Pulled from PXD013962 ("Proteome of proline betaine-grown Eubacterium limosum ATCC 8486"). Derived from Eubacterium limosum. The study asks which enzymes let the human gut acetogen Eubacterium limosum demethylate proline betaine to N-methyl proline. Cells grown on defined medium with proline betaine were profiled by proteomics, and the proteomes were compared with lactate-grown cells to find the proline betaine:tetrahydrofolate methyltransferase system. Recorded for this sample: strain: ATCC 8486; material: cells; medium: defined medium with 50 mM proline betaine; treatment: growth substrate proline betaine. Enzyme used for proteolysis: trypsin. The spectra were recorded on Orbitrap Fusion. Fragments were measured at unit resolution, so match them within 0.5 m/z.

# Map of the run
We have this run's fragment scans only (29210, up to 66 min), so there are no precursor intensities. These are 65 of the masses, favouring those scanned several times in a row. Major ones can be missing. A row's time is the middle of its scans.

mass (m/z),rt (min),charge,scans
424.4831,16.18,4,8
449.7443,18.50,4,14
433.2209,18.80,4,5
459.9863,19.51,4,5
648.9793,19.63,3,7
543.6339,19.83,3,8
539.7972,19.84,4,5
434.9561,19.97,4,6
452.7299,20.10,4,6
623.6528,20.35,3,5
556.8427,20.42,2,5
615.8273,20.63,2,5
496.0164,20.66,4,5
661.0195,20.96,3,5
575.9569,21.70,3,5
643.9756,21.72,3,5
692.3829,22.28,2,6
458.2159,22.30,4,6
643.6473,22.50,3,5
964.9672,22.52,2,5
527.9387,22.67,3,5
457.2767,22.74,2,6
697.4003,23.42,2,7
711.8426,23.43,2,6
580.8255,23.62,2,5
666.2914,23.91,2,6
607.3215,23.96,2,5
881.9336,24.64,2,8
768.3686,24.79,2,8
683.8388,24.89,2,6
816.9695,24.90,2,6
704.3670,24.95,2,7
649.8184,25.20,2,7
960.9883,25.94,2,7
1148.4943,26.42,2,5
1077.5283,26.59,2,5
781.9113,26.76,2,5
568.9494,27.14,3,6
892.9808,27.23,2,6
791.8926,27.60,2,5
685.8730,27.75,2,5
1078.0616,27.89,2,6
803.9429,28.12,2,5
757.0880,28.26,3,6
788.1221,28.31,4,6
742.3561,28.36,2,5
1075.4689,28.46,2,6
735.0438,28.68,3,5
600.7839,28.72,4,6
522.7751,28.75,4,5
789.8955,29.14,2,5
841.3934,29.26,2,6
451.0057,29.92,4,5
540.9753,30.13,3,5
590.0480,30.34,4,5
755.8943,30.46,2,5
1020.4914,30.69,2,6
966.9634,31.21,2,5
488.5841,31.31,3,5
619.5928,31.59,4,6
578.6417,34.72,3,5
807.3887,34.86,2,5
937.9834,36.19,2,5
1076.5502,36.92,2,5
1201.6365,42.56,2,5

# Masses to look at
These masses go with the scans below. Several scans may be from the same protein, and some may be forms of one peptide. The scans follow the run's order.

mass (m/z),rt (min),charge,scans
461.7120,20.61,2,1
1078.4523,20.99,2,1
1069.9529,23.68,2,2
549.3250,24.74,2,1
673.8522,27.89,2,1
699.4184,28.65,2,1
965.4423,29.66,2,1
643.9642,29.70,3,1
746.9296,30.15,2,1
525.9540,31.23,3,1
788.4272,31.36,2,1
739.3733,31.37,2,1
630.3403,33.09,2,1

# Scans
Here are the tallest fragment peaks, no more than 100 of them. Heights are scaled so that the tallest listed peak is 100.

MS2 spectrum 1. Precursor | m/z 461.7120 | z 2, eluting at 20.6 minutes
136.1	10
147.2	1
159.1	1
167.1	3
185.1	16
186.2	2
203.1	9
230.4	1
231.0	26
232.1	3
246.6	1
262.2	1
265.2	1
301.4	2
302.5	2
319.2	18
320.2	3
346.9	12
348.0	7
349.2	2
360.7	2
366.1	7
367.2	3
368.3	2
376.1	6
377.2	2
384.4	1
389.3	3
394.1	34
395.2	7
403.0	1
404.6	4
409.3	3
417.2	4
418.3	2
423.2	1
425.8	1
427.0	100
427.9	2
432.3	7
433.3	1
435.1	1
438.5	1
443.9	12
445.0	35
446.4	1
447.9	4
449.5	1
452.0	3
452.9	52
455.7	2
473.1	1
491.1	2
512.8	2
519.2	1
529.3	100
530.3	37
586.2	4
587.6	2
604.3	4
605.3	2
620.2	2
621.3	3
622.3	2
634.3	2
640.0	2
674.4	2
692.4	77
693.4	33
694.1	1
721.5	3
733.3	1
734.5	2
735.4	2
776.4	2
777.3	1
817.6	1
Call: DDYPIGDK (firm)
Fragment assignments:
136.1  imm. Y
203.1  a2
231.0  b2
319.2  y3
346.9  y6++
366.1  a3
376.1  b3-H2O
377.2  b3-H2O M+1
394.1  b3
395.2  b3 M+1
432.3  y4
433.3  y4 M+1
452.9  p-H2O++
491.1  b4
529.3  y5
530.3  y5 M+1
586.2  b5-H2O
604.3  b5
692.4  y6
693.4  y6 M+1

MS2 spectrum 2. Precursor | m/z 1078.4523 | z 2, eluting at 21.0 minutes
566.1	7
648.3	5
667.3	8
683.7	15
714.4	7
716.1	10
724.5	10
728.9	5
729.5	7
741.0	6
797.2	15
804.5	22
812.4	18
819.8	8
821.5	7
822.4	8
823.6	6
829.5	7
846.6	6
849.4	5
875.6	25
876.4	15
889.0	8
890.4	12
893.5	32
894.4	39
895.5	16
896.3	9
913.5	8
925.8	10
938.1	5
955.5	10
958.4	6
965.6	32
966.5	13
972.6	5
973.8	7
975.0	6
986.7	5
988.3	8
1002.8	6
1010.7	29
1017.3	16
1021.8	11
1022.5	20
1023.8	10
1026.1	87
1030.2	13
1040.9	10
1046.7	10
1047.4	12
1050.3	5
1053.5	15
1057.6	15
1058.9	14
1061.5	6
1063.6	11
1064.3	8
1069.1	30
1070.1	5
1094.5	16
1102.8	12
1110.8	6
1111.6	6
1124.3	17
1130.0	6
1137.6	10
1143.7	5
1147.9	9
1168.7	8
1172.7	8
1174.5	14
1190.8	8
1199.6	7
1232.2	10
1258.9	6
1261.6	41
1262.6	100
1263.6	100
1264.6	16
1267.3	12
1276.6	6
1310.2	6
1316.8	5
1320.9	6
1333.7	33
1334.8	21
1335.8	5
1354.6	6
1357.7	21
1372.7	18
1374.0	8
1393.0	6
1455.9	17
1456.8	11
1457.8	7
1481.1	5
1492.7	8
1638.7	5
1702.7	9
Call: QVMASM[+15.9949]SAAPAEAPSC[+57.0215]AC[+57.0215]GDK with an M+1 precursor (fair)
Fragment assignments:
667.3  y13++
822.4  b8
893.5  b9
894.4  y8
895.5  y8 M+1
965.6  y9
966.5  y9 M+1
972.6  b10-H2O
1061.5  b11
1069.1  p-H2O++
1094.5  y10
1172.7  b12-H2O
1261.6  b13
1262.6  y12
1263.6  y12 M+1
1333.7  y13
1334.8  y13 M+1
1638.7  y16

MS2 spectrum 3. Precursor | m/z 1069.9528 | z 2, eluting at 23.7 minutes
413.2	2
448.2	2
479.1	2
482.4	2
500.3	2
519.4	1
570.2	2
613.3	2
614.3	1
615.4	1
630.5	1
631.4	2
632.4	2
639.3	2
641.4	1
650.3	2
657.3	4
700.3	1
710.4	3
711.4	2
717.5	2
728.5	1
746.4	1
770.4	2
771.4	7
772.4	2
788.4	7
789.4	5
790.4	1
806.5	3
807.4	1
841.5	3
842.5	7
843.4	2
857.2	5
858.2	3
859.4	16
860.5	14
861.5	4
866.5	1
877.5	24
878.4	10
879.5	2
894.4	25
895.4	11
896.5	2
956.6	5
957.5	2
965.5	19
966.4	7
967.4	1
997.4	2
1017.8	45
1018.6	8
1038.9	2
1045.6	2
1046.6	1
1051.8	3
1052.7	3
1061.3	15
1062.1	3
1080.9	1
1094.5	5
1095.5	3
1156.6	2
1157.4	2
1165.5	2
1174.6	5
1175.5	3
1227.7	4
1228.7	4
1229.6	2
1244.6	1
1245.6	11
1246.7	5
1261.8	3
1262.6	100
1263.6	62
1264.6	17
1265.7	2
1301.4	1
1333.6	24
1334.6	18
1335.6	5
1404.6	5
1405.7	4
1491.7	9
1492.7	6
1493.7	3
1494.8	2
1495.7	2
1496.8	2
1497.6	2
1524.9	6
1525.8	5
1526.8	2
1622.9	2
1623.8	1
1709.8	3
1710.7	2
Call: QVMASMSAAPAEAPSC[+57.0215]AC[+57.0215]GDK (firm)
Fragment assignments:
710.4  y6
788.4  b8-H2O
806.5  b8
807.4  b8 M+1
859.4  b9-H2O
877.5  b9
878.4  b9 M+1
894.4  y8
895.4  y8 M+1
965.5  y9
966.4  y9 M+1
1045.6  b11
1046.6  b11 M+1
1061.3  p-H2O++
1094.5  y10
1095.5  y10 M+1
1156.6  b12-H2O
1174.6  b12
1175.5  b12 M+1
1227.7  b13-H2O
1228.7  b13-NH3
1229.6  b13-NH3 M+1
1245.6  b13
1246.7  b13 M+1
1262.6  y12
1263.6  y12 M+1
1333.6  y13
1334.6  y13 M+1
1404.6  y14
1405.7  y14 M+1
1491.7  y15
1492.7  y15 M+1
1709.8  y17
1710.7  y17 M+1

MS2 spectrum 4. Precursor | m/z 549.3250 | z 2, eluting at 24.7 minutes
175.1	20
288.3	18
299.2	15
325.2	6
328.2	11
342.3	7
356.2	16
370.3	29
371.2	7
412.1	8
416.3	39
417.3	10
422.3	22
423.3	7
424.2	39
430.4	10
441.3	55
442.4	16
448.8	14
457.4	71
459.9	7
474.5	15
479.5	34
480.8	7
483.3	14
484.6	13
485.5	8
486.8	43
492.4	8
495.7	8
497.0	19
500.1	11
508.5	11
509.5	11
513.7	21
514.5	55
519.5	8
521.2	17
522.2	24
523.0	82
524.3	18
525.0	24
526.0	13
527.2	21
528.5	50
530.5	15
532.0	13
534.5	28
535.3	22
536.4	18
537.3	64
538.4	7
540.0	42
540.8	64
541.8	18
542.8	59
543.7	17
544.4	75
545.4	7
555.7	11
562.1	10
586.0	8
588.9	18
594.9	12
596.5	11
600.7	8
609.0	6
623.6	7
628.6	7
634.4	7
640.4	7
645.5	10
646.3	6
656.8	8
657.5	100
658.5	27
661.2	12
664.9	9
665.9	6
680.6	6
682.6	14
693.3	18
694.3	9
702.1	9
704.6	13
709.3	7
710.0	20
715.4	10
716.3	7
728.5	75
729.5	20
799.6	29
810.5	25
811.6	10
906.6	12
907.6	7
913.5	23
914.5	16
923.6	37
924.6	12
Call: ALNAAIQQLR (firm)
Fragment assignments:
175.1  y1
288.3  y2
299.2  b3
342.3  a4
370.3  b4
371.2  b4 M+1
416.3  y3
417.3  y3 M+1
424.2  b5-NH3
441.3  b5
442.4  b5 M+1
457.4  y8++
537.3  b6-NH3
538.4  b6-NH3 M+1
544.4  y4
545.4  y4 M+1
640.4  y5-NH3
657.5  y5
658.5  y5 M+1
728.5  y6
729.5  y6 M+1
799.6  y7
810.5  b8
811.6  b8 M+1
906.6  b9-NH3
907.6  b9-NH3 M+1
913.5  y8
914.5  y8 M+1
923.6  b9
924.6  b9 M+1

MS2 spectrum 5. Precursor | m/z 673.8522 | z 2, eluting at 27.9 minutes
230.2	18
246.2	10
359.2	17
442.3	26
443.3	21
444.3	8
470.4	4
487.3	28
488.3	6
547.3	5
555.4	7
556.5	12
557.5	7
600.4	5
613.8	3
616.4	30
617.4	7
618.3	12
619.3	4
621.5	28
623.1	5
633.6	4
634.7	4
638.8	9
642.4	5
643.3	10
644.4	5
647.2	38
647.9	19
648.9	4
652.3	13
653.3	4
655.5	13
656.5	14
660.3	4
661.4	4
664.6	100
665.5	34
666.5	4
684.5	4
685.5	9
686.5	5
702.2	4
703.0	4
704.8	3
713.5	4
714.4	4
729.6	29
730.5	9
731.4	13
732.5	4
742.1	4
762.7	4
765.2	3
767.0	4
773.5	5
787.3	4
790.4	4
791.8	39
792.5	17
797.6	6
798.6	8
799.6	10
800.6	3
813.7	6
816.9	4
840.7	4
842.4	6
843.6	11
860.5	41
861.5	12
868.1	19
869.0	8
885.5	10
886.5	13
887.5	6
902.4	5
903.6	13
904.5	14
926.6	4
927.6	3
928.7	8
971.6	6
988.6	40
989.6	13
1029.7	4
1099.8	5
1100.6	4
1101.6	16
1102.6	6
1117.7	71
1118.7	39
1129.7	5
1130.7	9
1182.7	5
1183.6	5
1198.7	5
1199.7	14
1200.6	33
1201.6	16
Call: TQEQMLEQIVK (firm)
Fragment assignments:
230.2  b2
246.2  y2
359.2  b3
487.3  y4 or b4
616.4  y5
617.4  y5 M+1
618.3  b5
619.3  b5 M+1
664.6  p-H2O++
714.4  b6-NH3
729.6  y6
730.5  y6 M+1
731.4  b6
732.5  b6 M+1
842.4  b7-H2O
860.5  y7
861.5  y7 M+1
988.6  y8
989.6  y8 M+1
1101.6  b9
1102.6  b9 M+1
1117.7  y9
1118.7  y9 M+1
1182.7  b10-H2O
1200.6  b10
1201.6  b10 M+1

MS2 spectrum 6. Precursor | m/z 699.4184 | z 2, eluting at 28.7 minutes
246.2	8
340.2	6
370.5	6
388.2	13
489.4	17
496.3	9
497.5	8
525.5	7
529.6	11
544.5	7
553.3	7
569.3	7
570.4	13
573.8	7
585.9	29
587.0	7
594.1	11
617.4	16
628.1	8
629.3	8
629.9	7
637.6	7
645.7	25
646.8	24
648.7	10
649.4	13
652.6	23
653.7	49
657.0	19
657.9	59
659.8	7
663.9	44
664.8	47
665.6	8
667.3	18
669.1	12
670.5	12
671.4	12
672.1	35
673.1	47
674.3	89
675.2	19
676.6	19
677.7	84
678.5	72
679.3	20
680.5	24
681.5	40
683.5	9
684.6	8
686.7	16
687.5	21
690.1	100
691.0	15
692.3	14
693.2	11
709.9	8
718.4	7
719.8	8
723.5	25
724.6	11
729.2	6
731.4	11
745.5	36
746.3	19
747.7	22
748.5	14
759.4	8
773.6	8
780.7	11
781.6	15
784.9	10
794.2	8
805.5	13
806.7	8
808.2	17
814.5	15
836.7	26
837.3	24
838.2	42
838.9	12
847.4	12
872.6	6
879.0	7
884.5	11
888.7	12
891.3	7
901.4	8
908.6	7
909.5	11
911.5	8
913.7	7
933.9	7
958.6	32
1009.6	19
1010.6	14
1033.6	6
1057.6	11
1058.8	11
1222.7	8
Call: none found

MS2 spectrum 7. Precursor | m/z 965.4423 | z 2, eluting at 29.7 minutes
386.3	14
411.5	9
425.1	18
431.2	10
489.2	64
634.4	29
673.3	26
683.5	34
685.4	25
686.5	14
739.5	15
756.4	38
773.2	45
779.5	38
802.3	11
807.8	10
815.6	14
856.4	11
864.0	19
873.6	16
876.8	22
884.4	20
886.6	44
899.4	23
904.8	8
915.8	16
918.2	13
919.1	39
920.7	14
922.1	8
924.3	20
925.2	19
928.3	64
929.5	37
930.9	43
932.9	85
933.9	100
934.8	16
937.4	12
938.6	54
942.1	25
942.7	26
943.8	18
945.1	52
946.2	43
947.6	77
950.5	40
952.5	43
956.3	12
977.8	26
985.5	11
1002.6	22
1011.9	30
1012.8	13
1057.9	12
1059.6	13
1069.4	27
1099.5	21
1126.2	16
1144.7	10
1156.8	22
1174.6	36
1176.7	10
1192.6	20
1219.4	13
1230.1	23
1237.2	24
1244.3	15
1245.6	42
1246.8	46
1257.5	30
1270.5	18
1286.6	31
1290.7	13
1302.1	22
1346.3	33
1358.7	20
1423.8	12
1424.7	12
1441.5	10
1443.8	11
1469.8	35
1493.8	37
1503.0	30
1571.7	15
Call: DAEQQIADGEAELAEGQR (firm)
Fragment assignments:
489.2  y4
673.3  y6
685.4  b6
686.5  b6 M+1
756.4  b7
802.3  y7
856.4  y8-NH3
873.6  y8
928.3  b9
956.3  p-H2O++
985.5  y9-NH3
1002.6  y9
1059.6  y10
1174.6  y11
1245.6  y12
1257.5  b12
1358.7  y13
1424.7  b14-NH3
1441.5  b14

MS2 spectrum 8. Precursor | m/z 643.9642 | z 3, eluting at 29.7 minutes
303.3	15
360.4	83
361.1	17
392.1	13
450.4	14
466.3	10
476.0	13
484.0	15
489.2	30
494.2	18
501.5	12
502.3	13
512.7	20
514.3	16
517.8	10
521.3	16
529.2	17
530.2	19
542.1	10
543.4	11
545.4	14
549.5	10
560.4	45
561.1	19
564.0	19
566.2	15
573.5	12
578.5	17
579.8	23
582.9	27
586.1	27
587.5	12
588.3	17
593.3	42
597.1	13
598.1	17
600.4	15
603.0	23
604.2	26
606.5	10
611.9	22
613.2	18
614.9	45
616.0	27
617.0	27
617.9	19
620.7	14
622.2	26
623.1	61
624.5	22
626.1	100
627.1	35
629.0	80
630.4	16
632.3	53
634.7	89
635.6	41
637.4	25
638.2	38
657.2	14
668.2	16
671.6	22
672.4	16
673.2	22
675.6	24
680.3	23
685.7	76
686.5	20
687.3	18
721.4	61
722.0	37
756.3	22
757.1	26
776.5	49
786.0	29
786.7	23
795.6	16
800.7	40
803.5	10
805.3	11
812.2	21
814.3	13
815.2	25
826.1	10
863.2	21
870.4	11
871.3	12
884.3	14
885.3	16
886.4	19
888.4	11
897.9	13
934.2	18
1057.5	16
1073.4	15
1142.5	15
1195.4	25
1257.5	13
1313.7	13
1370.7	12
Call: DAEQQIADGEAELAEGQR (firm)
Fragment assignments:
303.3  y2
360.4  y3
489.2  y4
560.4  y5
638.2  p-H2O+++
680.3  y13++
685.7  b13++ or b6
721.4  b14++
786.0  b15++
871.3  b8
1057.5  b10
1257.5  b12
1370.7  b13

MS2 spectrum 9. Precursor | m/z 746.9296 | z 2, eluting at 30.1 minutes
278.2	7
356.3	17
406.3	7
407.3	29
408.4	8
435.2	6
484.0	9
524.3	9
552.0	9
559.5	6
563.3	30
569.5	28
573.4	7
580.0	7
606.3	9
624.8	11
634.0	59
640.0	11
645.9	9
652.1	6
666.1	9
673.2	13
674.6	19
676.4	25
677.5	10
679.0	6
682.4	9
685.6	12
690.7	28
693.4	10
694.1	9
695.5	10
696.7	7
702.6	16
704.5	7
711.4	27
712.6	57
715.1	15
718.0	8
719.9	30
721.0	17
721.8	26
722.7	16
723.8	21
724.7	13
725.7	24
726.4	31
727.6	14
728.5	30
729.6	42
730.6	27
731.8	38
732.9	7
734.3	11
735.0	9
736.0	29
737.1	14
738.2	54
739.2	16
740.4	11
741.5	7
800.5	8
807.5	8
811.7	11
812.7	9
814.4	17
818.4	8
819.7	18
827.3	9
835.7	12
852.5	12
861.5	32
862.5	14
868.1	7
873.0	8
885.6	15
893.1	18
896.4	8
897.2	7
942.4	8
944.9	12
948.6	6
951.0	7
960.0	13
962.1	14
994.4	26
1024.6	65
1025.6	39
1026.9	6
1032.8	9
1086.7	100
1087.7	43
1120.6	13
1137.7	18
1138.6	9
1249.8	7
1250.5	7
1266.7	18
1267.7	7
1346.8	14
Call: LLEIYNALRPYK (firm)
Fragment assignments:
356.3  b3
407.3  y3
408.4  y3 M+1
563.3  y4
569.5  y9++
634.0  y10++
676.4  y5
677.5  y5 M+1
728.5  b6-H2O
738.2  p-H2O++
800.5  b7-NH3
861.5  y7
862.5  y7 M+1
1024.6  y8
1025.6  y8 M+1
1086.7  b9
1087.7  b9 M+1
1120.6  y9-NH3
1137.7  y9
1138.6  y9 M+1
1249.8  y10-NH3
1266.7  y10
1267.7  y10 M+1
1346.8  b11

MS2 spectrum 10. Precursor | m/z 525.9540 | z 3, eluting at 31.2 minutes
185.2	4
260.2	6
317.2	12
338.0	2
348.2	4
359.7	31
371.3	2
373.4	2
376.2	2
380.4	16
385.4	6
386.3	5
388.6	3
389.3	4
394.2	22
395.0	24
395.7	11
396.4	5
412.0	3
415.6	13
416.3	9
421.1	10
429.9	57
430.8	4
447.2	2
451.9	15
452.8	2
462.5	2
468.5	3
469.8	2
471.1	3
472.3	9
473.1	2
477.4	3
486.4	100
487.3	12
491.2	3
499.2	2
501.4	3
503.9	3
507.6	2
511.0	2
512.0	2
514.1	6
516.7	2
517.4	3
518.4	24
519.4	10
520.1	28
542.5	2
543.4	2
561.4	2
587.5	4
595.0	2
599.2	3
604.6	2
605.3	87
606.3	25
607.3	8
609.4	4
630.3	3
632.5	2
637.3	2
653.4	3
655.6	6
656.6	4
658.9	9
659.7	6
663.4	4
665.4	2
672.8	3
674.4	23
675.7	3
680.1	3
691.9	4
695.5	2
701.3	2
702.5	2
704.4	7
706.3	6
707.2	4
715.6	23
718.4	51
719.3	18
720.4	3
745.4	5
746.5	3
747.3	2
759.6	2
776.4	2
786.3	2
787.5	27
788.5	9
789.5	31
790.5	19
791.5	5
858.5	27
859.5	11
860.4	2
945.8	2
Call: STKDELLAISEELK (firm)
Fragment assignments:
260.2  y2
317.2  b3
359.7  y6++
389.3  y3
394.2  b7++
395.7  y7++
429.9  b8++
451.9  y8++
486.4  b9++
518.4  y4
519.4  y4 M+1
520.1  p-H2O+++
605.3  y5
606.3  y5 M+1
658.9  b12++
674.4  b6
715.6  b13++
718.4  y6
719.3  y6 M+1
787.5  b7
788.5  b7 M+1
789.5  y7
790.5  y7 M+1
858.5  b8
859.5  b8 M+1

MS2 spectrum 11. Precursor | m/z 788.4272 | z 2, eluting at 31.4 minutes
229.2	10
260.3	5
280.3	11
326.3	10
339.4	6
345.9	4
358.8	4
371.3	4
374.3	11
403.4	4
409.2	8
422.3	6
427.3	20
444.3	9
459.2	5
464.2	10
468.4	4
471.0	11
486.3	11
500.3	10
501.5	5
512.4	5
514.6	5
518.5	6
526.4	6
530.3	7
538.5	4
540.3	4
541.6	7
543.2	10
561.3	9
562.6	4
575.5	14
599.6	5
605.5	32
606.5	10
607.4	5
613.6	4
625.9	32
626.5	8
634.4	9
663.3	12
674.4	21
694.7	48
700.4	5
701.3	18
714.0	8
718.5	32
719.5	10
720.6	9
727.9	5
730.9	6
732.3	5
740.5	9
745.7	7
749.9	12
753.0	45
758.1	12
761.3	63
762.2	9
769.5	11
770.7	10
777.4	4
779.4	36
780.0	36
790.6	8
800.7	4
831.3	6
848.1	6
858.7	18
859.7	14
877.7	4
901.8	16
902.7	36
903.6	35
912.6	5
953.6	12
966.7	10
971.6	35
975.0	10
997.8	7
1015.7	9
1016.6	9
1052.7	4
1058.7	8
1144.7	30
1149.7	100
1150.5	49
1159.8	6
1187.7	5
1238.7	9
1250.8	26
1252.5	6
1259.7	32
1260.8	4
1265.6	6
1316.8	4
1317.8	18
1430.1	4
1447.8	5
Same neutral mass as scan 10, in a different charge state and at about the same time. Shared peaks include that scan's b6, y2, y4, y5 and y6.
Call: STKDELLAISEELK (firm)
Fragment assignments:
260.3  y2
371.3  y3-H2O
500.3  y4-H2O
518.5  y4
561.3  b5
605.5  y5
606.5  y5 M+1
674.4  b6
694.7  y12++
700.4  y6-H2O
718.5  y6
719.5  y6 M+1
769.5  b7-H2O
779.4  p-H2O++
902.7  y8
953.6  b9-H2O
971.6  b9
1015.7  y9
1058.7  b10
1144.7  y10
1159.8  a11
1187.7  b11
1259.7  y11
1260.8  y11 M+1
1316.8  b12

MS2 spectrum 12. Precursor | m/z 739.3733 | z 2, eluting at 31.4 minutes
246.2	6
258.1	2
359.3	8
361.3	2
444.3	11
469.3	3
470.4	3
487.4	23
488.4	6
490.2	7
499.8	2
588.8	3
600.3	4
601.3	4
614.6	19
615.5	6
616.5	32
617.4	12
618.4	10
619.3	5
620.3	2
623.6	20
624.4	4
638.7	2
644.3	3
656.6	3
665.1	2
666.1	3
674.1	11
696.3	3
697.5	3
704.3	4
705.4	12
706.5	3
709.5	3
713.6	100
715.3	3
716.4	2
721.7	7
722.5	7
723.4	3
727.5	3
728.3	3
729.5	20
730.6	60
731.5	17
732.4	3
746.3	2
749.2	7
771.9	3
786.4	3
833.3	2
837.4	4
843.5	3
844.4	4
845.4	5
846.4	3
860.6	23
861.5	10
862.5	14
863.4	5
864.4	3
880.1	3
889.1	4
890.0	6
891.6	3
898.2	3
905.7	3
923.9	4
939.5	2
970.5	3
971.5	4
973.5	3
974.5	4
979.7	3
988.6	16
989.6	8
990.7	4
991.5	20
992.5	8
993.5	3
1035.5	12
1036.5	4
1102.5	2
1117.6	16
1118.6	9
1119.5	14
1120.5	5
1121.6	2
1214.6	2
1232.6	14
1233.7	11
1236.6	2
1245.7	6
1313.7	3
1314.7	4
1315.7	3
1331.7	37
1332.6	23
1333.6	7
Compared with scan 5, this peptide measures about 131.04 Da heavier. Shared peaks include that scan's y2, y5, y6, y7, y8 and y9. Shifted by that mass: that scan's b2 to 361.3 (b3 here), b3 to 490.2 (b4 here), b6 to 862.5 (b7 here), b9 to 1232.6 (b10 here), b10 to 1331.7 (b11 here).
Call: MTQEQMLEQIVK (firm)
Fragment assignments:
246.2  y2
359.3  y3
361.3  b3
469.3  y4-H2O
487.4  y4
488.4  y4 M+1
490.2  b4
600.3  b5-H2O
614.6  y10-H2O++
616.5  y5
617.4  y5 M+1
618.4  b5
619.3  b5 M+1
623.6  y10++
674.1  y11++
729.5  y6
730.6  p-H2O++
843.5  y7-NH3
844.4  b7-H2O
845.4  b7-NH3
846.4  b7-NH3 M+1
860.6  y7
861.5  y7 M+1
862.5  b7
863.4  b7 M+1
970.5  y8-H2O
973.5  b8-H2O
974.5  b8-NH3
988.6  y8
989.6  y8 M+1
991.5  b8
992.5  b8 M+1
1102.5  b9-NH3
1117.6  y9
1118.6  y9 M+1
1119.5  b9
1120.5  b9 M+1
1214.6  b10-H2O
1232.6  b10
1233.7  b10 M+1
1245.7  y10
1313.7  b11-H2O
1314.7  b11-NH3
1315.7  b11-NH3 M+1
1331.7  b11
1332.6  b11 M+1

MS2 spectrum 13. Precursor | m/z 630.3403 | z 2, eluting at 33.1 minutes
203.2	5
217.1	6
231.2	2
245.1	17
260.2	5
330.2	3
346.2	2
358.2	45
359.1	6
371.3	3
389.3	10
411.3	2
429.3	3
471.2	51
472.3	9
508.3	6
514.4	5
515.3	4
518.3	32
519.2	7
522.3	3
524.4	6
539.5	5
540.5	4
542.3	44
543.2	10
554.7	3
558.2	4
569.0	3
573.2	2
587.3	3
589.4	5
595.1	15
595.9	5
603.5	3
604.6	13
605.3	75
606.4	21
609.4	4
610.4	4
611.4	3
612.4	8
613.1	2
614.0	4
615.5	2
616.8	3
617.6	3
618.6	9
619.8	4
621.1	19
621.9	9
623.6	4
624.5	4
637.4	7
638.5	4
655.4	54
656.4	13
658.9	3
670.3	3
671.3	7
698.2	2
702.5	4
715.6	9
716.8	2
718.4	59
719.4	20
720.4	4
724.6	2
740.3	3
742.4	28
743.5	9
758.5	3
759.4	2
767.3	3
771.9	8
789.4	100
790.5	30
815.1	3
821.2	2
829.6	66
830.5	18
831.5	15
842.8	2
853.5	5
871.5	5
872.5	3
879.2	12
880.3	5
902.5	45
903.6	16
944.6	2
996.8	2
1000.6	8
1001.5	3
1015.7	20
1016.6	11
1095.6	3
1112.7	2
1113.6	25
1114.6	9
Compared with scan 11, the neutral mass is about 316.17 Da lighter. Shared peaks include that scan's y2, y4, y5, y6, y8 and y9. Shifted by that mass: scan 11's b5 to 245.1 (b2 here), b6 to 358.2 (b3 here), b9 to 655.4 (b6 here), b10 to 742.4 (b7 here), b11 to 871.5 (b8 here).
Call: DELLAISEELK (firm)
Fragment assignments:
217.1  a2
245.1  b2
260.2  y2
330.2  a3
358.2  b3
359.1  b3 M+1
371.3  y3-H2O
389.3  y3
471.2  b4
472.3  b4 M+1
518.3  y4
519.2  y4 M+1
524.4  b5-H2O
542.3  b5
543.2  b5 M+1
605.3  y5
606.4  y5 M+1
637.4  b6-H2O
638.5  b6-H2O M+1
655.4  b6
656.4  b6 M+1
718.4  y6
719.4  y6 M+1
742.4  b7
743.5  b7 M+1
789.4  y7
790.5  y7 M+1
853.5  b8-H2O
871.5  b8
872.5  b8 M+1
902.5  y8
903.6  y8 M+1
1000.6  b9
1001.5  b9 M+1
1015.7  y9
1016.6  y9 M+1
1095.6  b10-H2O
1113.6  b10
1114.6  b10 M+1

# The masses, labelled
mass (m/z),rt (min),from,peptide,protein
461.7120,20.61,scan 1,DDYPIGDK,pduE
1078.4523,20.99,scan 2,QVMASM[+15.9949]SAAPAEAPSC[+57.0215]AC[+57.0215]GDK with an M+1 precursor (uncertain),"pduE, if the peptide is right"
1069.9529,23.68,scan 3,QVMASMSAAPAEAPSC[+57.0215]AC[+57.0215]GDK,pduE
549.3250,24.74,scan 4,ALNAAIQQLR,ABC3 transporter permease C-terminal domain-containing protein (A0AAC9QRE9)
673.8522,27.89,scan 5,TQEQMLEQIVK,pduE
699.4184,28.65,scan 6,unlabelled,-
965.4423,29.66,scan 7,DAEQQIADGEAELAEGQR,ABC3 transporter permease C-terminal domain-containing protein (A0AAC9QRE9)
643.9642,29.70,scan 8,DAEQQIADGEAELAEGQR,ABC3 transporter permease C-terminal domain-containing protein (A0AAC9QRE9)
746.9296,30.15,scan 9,LLEIYNALRPYK,pduE
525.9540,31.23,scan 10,STKDELLAISEELK,pduE
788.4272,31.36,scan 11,STKDELLAISEELK,pduE
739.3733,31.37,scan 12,MTQEQMLEQIVK,pduE
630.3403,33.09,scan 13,DELLAISEELK,pduE

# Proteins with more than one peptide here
- Scans 1, 3, 5, 9, 10, 11, 12 and 13: 7 peptides of Diol dehydratase small subunit (pduE, A0AAC9QT38). These scans cover residues 1-33, 37-44 and 115-140 of its 169 residues. Scan 2 may belong here too.
- Scans 4, 7 and 8: 2 peptides of ABC3 transporter permease C-terminal domain-containing protein (B2M23_01360, A0AAC9QRE9). These scans cover residues 298-315 and 434-443 of its 1106 residues.